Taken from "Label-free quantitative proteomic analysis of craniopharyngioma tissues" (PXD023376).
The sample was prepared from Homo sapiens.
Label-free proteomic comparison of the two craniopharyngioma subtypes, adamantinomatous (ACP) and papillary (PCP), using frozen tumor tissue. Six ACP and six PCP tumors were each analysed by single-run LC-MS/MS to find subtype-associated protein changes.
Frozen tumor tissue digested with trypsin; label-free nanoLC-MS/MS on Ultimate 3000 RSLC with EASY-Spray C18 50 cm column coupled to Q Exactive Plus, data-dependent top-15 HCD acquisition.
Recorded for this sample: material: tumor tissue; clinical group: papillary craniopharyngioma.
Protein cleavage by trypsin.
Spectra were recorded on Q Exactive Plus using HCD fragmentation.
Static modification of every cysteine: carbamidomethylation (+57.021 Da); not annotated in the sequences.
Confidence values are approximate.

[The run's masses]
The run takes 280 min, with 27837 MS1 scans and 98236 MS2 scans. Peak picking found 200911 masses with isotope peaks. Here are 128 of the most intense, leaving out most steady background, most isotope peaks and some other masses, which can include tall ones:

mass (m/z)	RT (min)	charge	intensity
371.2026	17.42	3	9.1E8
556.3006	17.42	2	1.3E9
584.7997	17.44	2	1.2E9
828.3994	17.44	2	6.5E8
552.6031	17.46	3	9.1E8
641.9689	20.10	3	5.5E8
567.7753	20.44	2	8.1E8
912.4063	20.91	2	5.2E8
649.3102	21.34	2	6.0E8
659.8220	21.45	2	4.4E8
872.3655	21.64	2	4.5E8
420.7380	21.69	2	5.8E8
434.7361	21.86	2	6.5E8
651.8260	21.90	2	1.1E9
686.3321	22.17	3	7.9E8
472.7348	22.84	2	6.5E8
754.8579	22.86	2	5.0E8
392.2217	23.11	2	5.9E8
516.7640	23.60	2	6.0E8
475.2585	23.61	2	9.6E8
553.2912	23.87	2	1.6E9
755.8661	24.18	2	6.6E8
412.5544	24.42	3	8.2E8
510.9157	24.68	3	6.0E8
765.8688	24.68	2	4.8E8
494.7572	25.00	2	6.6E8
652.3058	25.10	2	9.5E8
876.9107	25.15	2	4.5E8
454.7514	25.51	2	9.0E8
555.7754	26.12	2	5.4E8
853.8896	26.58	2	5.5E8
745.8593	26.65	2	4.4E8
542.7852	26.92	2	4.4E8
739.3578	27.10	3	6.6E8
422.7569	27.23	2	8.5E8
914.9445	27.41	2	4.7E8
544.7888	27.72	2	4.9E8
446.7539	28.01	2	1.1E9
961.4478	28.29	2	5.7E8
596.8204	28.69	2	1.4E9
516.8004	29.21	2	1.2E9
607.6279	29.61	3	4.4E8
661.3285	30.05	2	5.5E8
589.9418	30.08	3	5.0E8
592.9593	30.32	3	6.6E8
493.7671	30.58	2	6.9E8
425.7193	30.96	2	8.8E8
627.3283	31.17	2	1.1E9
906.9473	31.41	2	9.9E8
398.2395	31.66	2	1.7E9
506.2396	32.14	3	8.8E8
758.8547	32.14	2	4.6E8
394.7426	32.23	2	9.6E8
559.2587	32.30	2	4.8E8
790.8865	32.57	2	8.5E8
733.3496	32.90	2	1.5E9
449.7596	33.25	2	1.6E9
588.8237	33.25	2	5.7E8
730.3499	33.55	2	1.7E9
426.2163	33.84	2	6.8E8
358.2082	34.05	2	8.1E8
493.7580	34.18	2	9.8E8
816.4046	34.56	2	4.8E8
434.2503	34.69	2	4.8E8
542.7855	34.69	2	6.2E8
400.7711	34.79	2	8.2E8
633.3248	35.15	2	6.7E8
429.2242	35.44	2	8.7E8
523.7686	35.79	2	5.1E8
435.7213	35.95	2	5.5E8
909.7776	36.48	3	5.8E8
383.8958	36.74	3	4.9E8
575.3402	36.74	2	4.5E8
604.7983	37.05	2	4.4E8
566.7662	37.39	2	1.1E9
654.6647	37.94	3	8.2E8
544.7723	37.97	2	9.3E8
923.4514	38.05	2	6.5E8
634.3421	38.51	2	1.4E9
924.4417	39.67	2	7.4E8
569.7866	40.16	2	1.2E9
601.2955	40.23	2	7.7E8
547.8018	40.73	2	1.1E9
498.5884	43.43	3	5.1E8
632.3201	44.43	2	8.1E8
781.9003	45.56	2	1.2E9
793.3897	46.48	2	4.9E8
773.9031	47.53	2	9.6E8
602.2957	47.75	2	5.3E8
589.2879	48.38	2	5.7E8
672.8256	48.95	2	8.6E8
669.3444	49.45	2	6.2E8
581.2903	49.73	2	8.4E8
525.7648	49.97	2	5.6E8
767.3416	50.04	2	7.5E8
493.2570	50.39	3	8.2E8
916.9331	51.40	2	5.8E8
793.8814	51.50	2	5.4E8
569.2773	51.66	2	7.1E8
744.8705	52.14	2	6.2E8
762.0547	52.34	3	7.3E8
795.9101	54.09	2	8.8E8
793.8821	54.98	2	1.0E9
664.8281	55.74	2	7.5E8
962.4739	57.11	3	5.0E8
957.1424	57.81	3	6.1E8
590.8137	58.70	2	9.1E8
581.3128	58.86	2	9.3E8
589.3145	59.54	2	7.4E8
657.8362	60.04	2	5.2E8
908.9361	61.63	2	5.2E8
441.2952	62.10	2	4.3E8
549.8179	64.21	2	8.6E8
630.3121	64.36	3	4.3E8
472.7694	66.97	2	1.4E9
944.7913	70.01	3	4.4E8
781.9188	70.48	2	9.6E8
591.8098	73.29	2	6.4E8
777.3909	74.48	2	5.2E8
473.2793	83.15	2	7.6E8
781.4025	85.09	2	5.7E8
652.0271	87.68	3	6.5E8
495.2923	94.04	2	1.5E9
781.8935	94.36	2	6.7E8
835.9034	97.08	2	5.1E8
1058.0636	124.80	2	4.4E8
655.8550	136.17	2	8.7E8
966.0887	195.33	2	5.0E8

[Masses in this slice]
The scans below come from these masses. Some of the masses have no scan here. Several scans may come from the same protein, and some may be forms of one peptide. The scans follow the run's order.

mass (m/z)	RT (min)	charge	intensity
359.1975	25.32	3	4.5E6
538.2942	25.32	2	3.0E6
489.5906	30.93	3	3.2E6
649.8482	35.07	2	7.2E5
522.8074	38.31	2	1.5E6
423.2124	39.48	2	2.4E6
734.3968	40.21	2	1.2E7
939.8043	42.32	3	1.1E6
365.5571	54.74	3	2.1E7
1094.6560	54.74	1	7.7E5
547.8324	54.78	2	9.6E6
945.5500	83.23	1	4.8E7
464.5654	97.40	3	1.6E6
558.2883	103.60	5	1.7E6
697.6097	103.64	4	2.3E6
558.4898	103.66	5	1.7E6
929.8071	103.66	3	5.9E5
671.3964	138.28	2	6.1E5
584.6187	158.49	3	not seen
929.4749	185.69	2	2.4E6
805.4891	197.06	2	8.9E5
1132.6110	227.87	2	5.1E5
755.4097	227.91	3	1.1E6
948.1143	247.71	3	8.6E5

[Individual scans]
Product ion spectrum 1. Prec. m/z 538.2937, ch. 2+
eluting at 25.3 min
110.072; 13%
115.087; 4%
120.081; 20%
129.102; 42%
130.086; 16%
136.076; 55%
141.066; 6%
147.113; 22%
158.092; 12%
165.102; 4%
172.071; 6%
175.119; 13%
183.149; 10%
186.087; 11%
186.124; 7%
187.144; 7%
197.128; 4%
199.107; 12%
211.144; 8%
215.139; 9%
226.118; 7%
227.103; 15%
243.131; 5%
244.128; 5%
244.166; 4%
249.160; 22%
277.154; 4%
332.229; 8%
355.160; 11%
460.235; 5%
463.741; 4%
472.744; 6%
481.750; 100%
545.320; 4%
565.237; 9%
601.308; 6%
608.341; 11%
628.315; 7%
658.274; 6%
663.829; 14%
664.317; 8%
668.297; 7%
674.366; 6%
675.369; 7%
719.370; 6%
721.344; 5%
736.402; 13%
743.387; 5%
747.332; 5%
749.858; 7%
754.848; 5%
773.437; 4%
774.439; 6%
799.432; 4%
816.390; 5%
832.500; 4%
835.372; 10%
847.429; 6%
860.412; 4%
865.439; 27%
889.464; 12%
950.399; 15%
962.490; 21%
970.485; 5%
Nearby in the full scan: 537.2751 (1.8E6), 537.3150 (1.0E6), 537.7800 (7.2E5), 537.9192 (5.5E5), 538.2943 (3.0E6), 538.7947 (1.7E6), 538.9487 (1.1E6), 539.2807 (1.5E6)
Possible identities:
#1 LPEQFEGKK (confidence 99%)
Protein: Laminin subunit alpha-2 (LAMA2, P24043)
Annotation: imm. F = 120.081; y1-H2O+ = 129.102; y1-NH3+ = 130.086; y1+ = 147.113; a2+ = 183.149; b2+ = 211.144; y3+ = 332.229; internal-PEQ = 355.160; y8-H2O++ = 472.744; y8++ = 481.750; y5+ = 608.341; y6-NH3+ = 719.370; y6+ = 736.402; y7-H2O+ = 847.429; y7+ = 865.439; y8+ = 962.490

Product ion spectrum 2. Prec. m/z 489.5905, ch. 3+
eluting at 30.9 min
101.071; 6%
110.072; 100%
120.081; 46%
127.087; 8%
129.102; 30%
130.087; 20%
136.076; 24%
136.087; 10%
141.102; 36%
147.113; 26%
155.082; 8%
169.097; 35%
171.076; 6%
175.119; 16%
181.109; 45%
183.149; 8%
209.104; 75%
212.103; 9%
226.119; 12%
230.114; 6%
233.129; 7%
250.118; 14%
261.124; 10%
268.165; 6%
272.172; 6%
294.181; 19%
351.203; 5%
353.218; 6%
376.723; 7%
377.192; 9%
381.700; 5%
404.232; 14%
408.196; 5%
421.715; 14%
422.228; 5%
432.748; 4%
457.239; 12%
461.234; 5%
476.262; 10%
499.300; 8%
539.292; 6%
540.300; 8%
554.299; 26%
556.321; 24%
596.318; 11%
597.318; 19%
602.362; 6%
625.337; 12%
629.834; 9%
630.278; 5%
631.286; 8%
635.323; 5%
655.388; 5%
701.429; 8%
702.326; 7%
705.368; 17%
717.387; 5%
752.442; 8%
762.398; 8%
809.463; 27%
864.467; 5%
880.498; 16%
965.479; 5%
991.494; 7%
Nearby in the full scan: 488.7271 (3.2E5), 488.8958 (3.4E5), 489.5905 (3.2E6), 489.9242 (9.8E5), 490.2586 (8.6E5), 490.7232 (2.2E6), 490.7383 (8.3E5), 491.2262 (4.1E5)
Possible identities:
#1 HAPAVTQHAPYFK (confidence 99%)
Protein: Thioredoxin-dependent peroxide reductase, mitochondrial (PRDX3, P30048)
Annotation: imm. Q = 101.071; imm. H = 110.072; imm. F = 120.081; y1-H2O+ = 129.102; y1-NH3+ = 130.087; imm. Y = 136.076; internal-AP-CO = 141.102; y1+ = 147.113; internal-AP = 169.097; a2+ = 181.109; b2+ = 209.104; internal-TQ-H2O = 212.103; internal-TQ = 230.114; internal-PY-CO = 233.129; internal-PY = 261.124; internal-PAV = 268.165; y2+ = 294.181; b4+ = 377.192; y6++ = 381.700; b8++ = 421.715; y3+ = 457.239; b5+ = 476.262; y4+ = 554.299; y5+ = 625.337; y11++ = 629.834; b7+ = 705.368; y6+ = 762.398; y8+ = 991.494

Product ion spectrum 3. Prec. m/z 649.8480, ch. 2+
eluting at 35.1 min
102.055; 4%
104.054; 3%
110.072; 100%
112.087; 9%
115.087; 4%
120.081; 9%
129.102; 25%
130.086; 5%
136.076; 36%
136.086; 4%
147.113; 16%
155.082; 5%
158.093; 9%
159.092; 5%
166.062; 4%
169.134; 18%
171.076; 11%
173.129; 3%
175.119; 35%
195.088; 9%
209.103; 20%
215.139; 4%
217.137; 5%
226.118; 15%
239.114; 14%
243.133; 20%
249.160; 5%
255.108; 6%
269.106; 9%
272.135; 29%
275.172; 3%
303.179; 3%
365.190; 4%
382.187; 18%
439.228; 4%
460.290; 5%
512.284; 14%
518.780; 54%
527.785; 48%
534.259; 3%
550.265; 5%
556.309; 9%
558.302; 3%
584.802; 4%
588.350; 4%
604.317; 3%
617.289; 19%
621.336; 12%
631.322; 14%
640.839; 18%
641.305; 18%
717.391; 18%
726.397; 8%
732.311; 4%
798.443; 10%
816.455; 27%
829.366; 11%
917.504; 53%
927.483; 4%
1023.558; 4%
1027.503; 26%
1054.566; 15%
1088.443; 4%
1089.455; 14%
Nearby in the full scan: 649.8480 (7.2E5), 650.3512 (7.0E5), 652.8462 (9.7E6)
Possible identities:
#1 LMHTVEQATLR (confidence 99%)
Protein: Adhesion G protein-coupled receptor L4 (ADGRL4, Q9HBW9)
Annotation: imm. E = 102.055; imm. M = 104.054; imm. H = 110.072; imm. R-NH3 = 112.087; y1-NH3+ = 158.093; y1+ = 175.119; internal-TL = 215.139; a2+ = 217.137; internal-HT = 239.114; internal-MH = 269.106; b3+ = 382.187; y4+ = 460.290; y9-H2O++ = 518.780; y9++ = 527.785; y10-NH3++ = 584.802; y5+ = 588.350; precursor-H2O++ = 640.839; y6+ = 717.391; y7-H2O+ = 798.443; y7+ = 816.455; y8+ = 917.504; y9+ = 1054.566

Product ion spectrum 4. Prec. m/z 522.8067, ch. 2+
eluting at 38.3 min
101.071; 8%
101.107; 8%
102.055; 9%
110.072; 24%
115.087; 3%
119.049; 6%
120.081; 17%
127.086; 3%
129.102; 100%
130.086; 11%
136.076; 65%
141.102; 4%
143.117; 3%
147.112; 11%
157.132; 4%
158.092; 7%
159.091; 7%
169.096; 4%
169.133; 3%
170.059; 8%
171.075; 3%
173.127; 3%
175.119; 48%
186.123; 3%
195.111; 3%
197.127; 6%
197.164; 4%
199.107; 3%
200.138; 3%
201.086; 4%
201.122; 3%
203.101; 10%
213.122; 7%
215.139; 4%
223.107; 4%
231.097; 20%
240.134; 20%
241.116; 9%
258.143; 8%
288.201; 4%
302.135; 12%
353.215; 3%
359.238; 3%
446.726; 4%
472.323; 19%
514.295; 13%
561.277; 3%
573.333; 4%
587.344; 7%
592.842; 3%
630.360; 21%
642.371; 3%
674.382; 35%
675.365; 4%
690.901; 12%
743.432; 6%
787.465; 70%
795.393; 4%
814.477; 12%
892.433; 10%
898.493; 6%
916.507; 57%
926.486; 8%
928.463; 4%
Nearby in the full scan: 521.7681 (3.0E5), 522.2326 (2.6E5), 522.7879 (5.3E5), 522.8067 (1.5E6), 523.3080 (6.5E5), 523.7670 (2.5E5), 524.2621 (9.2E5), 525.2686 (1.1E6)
Possible identities:
#1 KELSDIALR (confidence 99%)
Protein: Fructose-bisphosphate aldolase C (ALDOC, P09972)
Annotation: a1+ = 101.107; imm. E = 102.055; y1-NH3+ = 158.092; y1+ = 175.119; b2-H2O+ = 240.134; b2-NH3+ = 241.116; b2+ = 258.143; y2+ = 288.201; b3-H2O+ = 353.215; y3+ = 359.238; y4+ = 472.323; precursor-NH3++ = 514.295; y5+ = 587.344; y6+ = 674.382; y7+ = 787.465; y8-H2O+ = 898.493; y8+ = 916.507

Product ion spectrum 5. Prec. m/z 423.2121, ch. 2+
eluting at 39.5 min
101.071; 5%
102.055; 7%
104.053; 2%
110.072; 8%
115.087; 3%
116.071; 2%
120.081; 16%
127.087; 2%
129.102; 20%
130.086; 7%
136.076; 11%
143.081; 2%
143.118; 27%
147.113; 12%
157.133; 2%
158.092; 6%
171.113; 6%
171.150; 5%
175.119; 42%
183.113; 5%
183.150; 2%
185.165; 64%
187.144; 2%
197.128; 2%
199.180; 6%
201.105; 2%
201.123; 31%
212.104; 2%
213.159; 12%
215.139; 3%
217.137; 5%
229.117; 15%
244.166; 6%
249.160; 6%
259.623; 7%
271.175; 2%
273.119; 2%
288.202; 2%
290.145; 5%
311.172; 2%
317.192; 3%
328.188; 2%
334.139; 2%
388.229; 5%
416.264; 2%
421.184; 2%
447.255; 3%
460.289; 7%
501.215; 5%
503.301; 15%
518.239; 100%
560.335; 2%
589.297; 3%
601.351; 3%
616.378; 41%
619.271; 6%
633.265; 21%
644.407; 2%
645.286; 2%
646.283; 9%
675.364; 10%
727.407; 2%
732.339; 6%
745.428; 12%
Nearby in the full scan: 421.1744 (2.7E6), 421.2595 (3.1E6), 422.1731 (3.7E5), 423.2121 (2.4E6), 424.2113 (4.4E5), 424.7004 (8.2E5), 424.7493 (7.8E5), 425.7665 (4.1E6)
Possible identities:
#1 LVDPMDR (confidence 99%)
Protein: Large ribosomal subunit protein uL24m (MRPL24, Q96A35) (or a close relative)
Annotation: imm. M = 104.053; y1-NH3+ = 158.092; y1+ = 175.119; a2+ = 185.165; b2+ = 213.159; y4++ = 259.623; y2-NH3+ = 273.119; y2+ = 290.145; b3+ = 328.188; y3+ = 421.184; y4-NH3+ = 501.215; y4+ = 518.239; y5+ = 633.265; y6+ = 732.339

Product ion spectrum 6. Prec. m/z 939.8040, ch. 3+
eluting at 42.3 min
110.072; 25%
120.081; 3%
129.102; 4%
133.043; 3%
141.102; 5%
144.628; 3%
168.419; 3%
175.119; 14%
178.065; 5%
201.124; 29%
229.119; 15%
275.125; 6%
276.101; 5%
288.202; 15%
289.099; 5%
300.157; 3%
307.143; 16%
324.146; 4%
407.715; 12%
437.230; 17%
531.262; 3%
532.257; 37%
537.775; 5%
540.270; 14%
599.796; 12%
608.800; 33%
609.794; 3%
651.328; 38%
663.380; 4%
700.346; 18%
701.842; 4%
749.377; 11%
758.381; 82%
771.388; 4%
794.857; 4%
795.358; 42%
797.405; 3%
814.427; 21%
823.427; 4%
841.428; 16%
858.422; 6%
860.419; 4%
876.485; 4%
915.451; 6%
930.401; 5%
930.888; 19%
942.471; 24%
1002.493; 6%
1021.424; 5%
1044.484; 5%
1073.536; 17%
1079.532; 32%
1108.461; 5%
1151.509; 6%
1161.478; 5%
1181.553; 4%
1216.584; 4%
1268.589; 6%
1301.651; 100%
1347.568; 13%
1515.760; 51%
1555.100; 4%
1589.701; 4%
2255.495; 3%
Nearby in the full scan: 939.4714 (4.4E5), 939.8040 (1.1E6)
Possible identities: no reliable match

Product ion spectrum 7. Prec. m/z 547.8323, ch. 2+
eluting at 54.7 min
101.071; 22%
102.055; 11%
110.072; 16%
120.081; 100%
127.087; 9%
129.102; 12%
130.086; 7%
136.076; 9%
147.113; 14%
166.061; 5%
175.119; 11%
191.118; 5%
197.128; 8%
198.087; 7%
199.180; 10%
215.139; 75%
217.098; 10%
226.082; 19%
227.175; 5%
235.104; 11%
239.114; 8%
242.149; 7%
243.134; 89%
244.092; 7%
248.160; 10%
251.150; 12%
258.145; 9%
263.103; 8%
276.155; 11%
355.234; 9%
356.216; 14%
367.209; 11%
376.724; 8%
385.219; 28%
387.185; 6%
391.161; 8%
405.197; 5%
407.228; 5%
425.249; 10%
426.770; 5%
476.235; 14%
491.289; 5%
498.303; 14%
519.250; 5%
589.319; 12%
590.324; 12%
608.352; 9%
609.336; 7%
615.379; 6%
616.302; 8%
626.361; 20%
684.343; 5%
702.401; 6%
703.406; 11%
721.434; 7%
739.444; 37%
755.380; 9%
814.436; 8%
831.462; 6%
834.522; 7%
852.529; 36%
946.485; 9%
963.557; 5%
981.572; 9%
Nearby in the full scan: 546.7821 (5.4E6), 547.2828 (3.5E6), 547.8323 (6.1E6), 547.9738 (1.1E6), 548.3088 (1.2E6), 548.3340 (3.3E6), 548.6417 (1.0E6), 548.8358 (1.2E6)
Possible identities:
#1 LEILQIHTK (confidence 99%)
Protein: Transitional endoplasmic reticulum ATPase (VCP, P55072)
Annotation: imm. Q = 101.071; imm. E = 102.055; imm. H = 110.072; y1-H2O+ = 129.102; y1-NH3+ = 130.086; y1+ = 147.113; internal-IL-CO = 199.180; a2+ = 215.139; internal-IL = 227.175; internal-HT = 239.114; internal-LQ = 242.149; b2+ = 243.134; y2+ = 248.160; internal-IH = 251.150; internal-ILQ = 355.234; b3+ = 356.216; y3-H2O+ = 367.209; y3+ = 385.219; y7++ = 426.770; y8++ = 491.289; y4+ = 498.303; y5-H2O+ = 608.352; y5-NH3+ = 609.336; y5+ = 626.361; y6-H2O+ = 721.434; y6+ = 739.444; y7-H2O+ = 834.522; y7+ = 852.529; y8-H2O+ = 963.557; y8+ = 981.572
Apparently also in the isolation window: FDQLLAEEK/2 at m/z 546.78, with b2+ = 263.103; y2+ = 276.155; b3+ = 391.161; y3+ = 405.197; y4+ = 476.235; y5+ = 589.319; y6+ = 702.401

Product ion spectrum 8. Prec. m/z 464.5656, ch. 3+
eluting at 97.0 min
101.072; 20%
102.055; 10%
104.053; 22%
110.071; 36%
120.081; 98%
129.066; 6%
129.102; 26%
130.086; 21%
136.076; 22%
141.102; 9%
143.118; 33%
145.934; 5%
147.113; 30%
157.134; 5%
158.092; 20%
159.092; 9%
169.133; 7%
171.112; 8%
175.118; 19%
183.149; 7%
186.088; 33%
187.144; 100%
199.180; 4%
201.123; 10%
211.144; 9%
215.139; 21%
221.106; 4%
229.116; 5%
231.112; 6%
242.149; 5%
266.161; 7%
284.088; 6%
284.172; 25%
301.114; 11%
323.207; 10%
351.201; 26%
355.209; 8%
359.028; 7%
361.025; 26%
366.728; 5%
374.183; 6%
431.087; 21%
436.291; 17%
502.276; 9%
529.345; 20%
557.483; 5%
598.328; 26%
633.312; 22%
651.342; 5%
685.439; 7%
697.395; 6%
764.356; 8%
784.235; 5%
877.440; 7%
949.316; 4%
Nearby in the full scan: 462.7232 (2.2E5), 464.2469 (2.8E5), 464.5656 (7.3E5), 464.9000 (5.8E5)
Possible identities:
#1 TLNADLMMFAHK (confidence 99%)
Protein: Laminin subunit alpha-2 (LAMA2, P24043)
Annotation: imm. M = 104.053; imm. H = 110.071; imm. F = 120.081; y1-H2O+ = 129.102; y1-NH3+ = 130.086; y1+ = 147.113; internal-NA-CO = 158.092; internal-NA = 186.088; a2+ = 187.144; internal-DL-CO = 201.123; b2+ = 215.139; internal-DL = 229.116; y2-H2O+ = 266.161; y2+ = 284.172; internal-NAD = 301.114; y3+ = 355.209; y4+ = 502.276; y5+ = 633.312; y6+ = 764.356; y7+ = 877.440

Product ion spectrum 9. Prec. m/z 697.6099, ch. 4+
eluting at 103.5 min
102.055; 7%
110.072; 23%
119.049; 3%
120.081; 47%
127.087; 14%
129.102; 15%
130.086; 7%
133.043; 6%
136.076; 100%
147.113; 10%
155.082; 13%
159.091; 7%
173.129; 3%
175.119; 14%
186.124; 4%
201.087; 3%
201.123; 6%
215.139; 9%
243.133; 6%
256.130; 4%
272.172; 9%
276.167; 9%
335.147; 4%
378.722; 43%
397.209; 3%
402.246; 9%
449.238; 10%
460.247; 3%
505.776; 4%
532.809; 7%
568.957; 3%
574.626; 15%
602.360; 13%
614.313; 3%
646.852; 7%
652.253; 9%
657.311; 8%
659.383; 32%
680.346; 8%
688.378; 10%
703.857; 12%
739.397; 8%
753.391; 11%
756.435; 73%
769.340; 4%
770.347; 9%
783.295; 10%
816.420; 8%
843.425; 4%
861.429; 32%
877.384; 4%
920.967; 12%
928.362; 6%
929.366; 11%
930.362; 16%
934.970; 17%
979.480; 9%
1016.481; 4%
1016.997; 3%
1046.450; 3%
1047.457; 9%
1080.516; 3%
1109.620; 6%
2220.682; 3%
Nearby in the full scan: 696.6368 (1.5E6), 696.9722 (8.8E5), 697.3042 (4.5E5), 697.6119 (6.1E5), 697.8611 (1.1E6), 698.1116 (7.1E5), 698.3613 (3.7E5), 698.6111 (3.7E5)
Possible identities:
#1 GPLQHHNLLVCHVTDFYPGSIQVR (confidence 99%)
Protein: HLA class II histocompatibility antigen, DP beta 1 chain (HLA-DPB1, P04440)
Annotation: imm. H = 110.072; imm. F = 120.081; a2+ = 127.087; imm. C(cam) = 133.043; imm. Y = 136.076; b2+ = 155.082; internal-VT-CO = 173.129; y1+ = 175.119; internal-VT = 201.123; y7++ = 378.722; y3+ = 402.246; b8++ = 449.238; y8++ = 460.247; b9++ = 505.776; b15+++ = 574.626; y5+ = 602.360; y6+ = 659.383; b12++ = 703.857; b13++ = 753.391; y7+ = 756.435; b15++ = 861.429; b16++ = 934.970; b17++ = 1016.481; b10+ = 1109.620

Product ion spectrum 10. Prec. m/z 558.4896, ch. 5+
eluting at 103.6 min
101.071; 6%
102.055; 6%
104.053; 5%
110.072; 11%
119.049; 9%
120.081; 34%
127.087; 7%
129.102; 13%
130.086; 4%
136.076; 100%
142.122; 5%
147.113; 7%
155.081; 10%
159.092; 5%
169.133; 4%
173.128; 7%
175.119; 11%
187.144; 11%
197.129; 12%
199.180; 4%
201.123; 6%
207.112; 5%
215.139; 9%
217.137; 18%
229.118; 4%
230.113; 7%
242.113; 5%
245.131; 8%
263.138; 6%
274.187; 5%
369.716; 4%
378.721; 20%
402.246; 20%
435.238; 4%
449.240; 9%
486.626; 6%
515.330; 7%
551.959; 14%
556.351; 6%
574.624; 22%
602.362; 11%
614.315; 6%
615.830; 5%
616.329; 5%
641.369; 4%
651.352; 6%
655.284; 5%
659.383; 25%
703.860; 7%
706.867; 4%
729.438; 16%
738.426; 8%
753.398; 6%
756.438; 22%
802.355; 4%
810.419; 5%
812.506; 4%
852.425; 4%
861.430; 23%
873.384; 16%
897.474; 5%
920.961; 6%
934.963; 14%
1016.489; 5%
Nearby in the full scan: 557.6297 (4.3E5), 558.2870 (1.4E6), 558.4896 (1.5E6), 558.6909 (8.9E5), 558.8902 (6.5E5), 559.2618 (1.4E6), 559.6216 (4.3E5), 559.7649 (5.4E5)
Possible identities:
#1 GPLQHHNLLVCHVTDFYPGSIQVR with an M+1 precursor (confidence 99%)
Protein: HLA class II histocompatibility antigen, DP beta 1 chain (HLA-DPB1, P04440)
Annotation: imm. Q = 101.071; imm. H = 110.072; imm. F = 120.081; a2+ = 127.087; imm. Y = 136.076; b2+ = 155.081; internal-VT-CO = 173.128; y1+ = 175.119; internal-VT = 201.123; internal-PGS = 242.113; y2+ = 274.187; y7-H2O++ = 369.716; y7++ = 378.721; y3+ = 402.246; b8++ = 449.240; y4+ = 515.330; b15+++ = 574.624; y5+ = 602.362; y6-H2O+ = 641.369; y6+ = 659.383; b12++ = 703.860; y7-H2O+ = 738.426; b13++ = 753.398; y7+ = 756.438; b15-H2O++ = 852.425; b15++ = 861.430; b8+ = 897.474; b16++ = 934.963; b17++ = 1016.489

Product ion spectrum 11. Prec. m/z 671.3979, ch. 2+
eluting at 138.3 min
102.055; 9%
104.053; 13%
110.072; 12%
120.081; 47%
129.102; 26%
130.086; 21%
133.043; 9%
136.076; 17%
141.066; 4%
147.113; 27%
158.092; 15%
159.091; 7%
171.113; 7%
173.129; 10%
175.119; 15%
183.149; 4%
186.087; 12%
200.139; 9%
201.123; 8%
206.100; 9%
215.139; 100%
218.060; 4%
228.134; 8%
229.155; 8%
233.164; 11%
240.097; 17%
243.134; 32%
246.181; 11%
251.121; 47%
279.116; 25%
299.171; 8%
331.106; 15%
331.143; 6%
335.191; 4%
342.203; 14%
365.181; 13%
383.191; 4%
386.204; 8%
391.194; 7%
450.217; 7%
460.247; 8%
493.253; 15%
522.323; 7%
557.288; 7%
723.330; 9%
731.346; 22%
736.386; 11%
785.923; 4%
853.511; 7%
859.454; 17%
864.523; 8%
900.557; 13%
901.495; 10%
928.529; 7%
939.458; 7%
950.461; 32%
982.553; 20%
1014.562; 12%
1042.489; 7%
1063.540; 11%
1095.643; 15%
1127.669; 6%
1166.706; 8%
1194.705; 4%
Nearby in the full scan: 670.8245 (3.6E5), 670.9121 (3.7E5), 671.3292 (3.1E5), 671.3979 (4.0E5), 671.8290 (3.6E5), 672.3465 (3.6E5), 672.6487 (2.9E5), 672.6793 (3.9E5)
Possible identities:
#1 AVHANPPTLLLPV (confidence 60%)
Protein: Mannosyl-oligosaccharide glucosidase (MOGS, Q13724), if the peptide is right
Annotation: imm. H = 110.072; b2+ = 171.113; y2+ = 215.139; b5+ = 493.253; b9+ = 901.495; b10+ = 1014.562; b11+ = 1127.669

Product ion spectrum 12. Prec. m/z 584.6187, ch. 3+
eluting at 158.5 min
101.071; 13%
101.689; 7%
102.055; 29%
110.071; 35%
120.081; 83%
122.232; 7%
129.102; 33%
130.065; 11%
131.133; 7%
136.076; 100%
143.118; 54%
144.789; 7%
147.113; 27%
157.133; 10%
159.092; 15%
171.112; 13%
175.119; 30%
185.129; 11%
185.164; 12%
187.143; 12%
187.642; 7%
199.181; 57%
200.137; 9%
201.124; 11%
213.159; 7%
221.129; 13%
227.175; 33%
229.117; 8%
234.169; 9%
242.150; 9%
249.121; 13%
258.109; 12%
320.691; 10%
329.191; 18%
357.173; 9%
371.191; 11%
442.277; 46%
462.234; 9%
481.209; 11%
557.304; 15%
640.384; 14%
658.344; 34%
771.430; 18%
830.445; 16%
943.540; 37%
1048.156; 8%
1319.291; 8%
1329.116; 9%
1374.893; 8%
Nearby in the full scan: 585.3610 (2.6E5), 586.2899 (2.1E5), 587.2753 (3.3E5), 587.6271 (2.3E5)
Possible identities:
#1 IQDMSGWYLTDLPGR (confidence 99%)
Protein: Laminin subunit alpha-2 (LAMA2, P24043)
Annotation: imm. Q = 101.071; imm. Y = 136.076; imm. W = 159.092; y1+ = 175.119; b2+ = 242.150; y3+ = 329.191; b3+ = 357.173; y4+ = 442.277; y5+ = 557.304; y6+ = 658.344; y7+ = 771.430

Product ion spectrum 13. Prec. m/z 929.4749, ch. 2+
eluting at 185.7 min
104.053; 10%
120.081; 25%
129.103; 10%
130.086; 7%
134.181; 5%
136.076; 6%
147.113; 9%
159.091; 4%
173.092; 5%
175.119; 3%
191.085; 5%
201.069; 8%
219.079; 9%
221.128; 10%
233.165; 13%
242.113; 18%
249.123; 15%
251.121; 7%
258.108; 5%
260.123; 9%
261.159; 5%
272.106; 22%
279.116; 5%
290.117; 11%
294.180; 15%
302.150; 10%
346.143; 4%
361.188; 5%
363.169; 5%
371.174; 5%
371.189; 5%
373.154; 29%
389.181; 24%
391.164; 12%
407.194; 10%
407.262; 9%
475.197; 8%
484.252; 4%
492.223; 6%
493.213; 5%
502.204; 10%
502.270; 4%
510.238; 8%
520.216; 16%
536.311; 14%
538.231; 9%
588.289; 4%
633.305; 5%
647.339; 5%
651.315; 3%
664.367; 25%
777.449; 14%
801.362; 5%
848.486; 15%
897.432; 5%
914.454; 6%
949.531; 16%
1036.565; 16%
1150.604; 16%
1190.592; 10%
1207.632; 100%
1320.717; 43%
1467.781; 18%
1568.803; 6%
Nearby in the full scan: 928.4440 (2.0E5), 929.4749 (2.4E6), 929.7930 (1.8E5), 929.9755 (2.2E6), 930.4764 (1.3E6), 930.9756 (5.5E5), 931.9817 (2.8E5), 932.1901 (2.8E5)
Possible identities: unidentified

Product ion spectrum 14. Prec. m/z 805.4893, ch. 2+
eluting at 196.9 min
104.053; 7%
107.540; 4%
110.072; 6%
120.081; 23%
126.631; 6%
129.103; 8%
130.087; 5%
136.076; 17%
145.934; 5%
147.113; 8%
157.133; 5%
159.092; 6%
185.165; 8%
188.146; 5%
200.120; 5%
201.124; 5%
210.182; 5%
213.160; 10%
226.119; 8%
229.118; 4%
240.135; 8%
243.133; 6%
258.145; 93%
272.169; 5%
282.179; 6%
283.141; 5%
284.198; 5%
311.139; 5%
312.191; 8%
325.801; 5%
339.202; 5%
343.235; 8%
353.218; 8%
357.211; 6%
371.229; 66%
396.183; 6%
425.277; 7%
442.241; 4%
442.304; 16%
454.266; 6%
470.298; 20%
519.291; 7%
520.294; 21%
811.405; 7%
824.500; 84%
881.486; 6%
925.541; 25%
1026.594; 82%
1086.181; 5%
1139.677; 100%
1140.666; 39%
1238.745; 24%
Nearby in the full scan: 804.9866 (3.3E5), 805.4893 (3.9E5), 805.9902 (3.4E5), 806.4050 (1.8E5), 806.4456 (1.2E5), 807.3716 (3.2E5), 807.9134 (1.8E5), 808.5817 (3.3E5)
Possible identities:
#1 SGLLVLTTPLASLAPR with an M+1 precursor (confidence 90%)
Protein: Bifunctional coenzyme A synthase (COASY, Q13057)
Annotation: internal-LV-CO = 185.165; internal-SL = 201.124; internal-LV = 213.160; b3-H2O+ = 240.135; b3+ = 258.145; y2+ = 272.169; internal-PLA = 282.179; internal-GLL = 284.198; internal-TPL = 312.191; a4+ = 343.235; b4-H2O+ = 353.218; b4+ = 371.229; a5+ = 442.304; b5+ = 470.298; y8+ = 824.500; y9+ = 925.541; y10+ = 1026.594; y11+ = 1139.677; y12+ = 1238.745

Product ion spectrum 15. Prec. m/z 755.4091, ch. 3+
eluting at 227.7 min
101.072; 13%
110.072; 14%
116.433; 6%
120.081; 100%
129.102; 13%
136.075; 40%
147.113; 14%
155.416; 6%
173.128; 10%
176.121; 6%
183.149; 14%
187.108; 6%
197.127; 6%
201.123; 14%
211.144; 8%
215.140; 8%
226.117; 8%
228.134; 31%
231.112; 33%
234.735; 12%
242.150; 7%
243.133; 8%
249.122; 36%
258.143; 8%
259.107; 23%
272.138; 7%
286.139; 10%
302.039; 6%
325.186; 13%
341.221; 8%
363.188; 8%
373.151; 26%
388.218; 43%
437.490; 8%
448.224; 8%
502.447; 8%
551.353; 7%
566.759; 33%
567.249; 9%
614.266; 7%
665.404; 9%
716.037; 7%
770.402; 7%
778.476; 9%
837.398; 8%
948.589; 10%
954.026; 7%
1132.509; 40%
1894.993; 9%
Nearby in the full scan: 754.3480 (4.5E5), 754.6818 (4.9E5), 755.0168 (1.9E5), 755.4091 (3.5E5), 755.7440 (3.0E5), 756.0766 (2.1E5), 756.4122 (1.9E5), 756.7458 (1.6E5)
Possible identities:
#1 LNLPINIIGLAPLCENMPSGK (confidence 90%)
Protein: Cytosol aminopeptidase (LAP3, P28838)
Annotation: y1-H2O+ = 129.102; y1+ = 147.113; y2-NH3+ = 187.108; b2+ = 228.134; internal-GLA = 242.150; internal-NLP = 325.186; b3+ = 341.221; internal-MPSG = 373.151; y4+ = 388.218; b5+ = 551.353; y10++ = 566.759; b6+ = 665.404; b7+ = 778.476; b9+ = 948.589; y10+ = 1132.509

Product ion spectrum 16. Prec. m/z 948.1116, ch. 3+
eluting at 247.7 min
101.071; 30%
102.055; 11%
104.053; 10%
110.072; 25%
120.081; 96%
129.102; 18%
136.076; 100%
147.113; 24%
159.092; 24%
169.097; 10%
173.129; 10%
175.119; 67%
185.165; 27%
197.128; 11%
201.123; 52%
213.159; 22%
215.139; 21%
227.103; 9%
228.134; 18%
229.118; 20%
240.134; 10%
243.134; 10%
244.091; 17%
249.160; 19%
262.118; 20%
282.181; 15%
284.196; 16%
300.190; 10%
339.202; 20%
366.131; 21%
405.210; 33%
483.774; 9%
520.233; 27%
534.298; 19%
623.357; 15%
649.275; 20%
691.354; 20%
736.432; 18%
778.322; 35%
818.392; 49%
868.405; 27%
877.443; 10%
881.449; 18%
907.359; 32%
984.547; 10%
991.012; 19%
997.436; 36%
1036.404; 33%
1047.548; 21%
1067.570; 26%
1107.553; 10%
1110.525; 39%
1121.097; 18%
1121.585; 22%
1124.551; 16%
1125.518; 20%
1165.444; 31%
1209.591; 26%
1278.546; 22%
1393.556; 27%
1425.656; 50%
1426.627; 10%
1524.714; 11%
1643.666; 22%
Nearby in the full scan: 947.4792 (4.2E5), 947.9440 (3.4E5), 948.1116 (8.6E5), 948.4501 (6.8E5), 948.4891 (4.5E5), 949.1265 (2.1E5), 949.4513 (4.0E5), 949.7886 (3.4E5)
Possible identities:
#1 LPAVGGQLTFTISYDLEEEEEDTER with an M+1 precursor (confidence 99%)
Protein: Laminin subunit alpha-2 (LAMA2, P24043)
Annotation: imm. Q = 101.071; imm. E = 102.055; imm. F = 120.081; imm. Y = 136.076; internal-PA = 169.097; internal-IS-CO = 173.129; y1+ = 175.119; internal-LT-H2O = 197.128; internal-IS = 201.123; internal-LT = 215.139; internal-AVG = 228.134; internal-DL = 229.118; internal-LE = 243.134; b3+ = 282.181; internal-SYD = 366.131; y3+ = 405.210; y4+ = 520.233; b7+ = 623.357; y5+ = 649.275; b8+ = 736.432; y6+ = 778.322; y7+ = 907.359; b10+ = 984.547; y8+ = 1036.404; b11-H2O+ = 1067.570; y9+ = 1165.444; y10+ = 1278.546; y11+ = 1393.556; y13+ = 1643.666

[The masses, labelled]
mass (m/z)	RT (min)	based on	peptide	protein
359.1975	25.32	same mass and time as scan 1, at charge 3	LPEQFEGKK	LAMA2
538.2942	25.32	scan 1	LPEQFEGKK	LAMA2
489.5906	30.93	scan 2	HAPAVTQHAPYFK	PRDX3
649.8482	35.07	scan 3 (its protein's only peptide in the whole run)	LMHTVEQATLR	ADGRL4 (rests on one peptide)
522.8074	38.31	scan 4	KELSDIALR	ALDOC
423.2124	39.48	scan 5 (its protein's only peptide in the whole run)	LVDPMDR	MRPL24 (or a close relative) (rests on one peptide)
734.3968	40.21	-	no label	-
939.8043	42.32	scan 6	no label	-
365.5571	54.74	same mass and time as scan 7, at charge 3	LEILQIHTK	VCP
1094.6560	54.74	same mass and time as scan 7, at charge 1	LEILQIHTK	VCP
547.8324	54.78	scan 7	LEILQIHTK	VCP
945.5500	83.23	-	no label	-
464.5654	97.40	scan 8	TLNADLMMFAHK	LAMA2
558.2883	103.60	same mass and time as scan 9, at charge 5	GPLQHHNLLVCHVTDFYPGSIQVR	HLA-DPB1
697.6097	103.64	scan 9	GPLQHHNLLVCHVTDFYPGSIQVR	HLA-DPB1
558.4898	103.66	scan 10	GPLQHHNLLVCHVTDFYPGSIQVR with an M+1 precursor	HLA-DPB1
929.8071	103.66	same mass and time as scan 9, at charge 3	GPLQHHNLLVCHVTDFYPGSIQVR	HLA-DPB1
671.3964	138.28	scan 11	AVHANPPTLLLPV (uncertain)	MOGS, if the peptide is right
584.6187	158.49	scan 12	IQDMSGWYLTDLPGR	LAMA2
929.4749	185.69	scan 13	no label	-
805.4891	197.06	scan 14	SGLLVLTTPLASLAPR with an M+1 precursor	COASY
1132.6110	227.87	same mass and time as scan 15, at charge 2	LNLPINIIGLAPLCENMPSGK	LAP3
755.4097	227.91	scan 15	LNLPINIIGLAPLCENMPSGK	LAP3
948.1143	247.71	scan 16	LPAVGGQLTFTISYDLEEEEEDTER with an M+1 precursor	LAMA2

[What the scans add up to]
- Scans 1, 8, 12 and 16: 4 peptides of Laminin subunit alpha-2 (LAMA2, P24043). These scans cover residues 250-261, 537-551, 595-619 and 1237-1245 of its 3122 residues.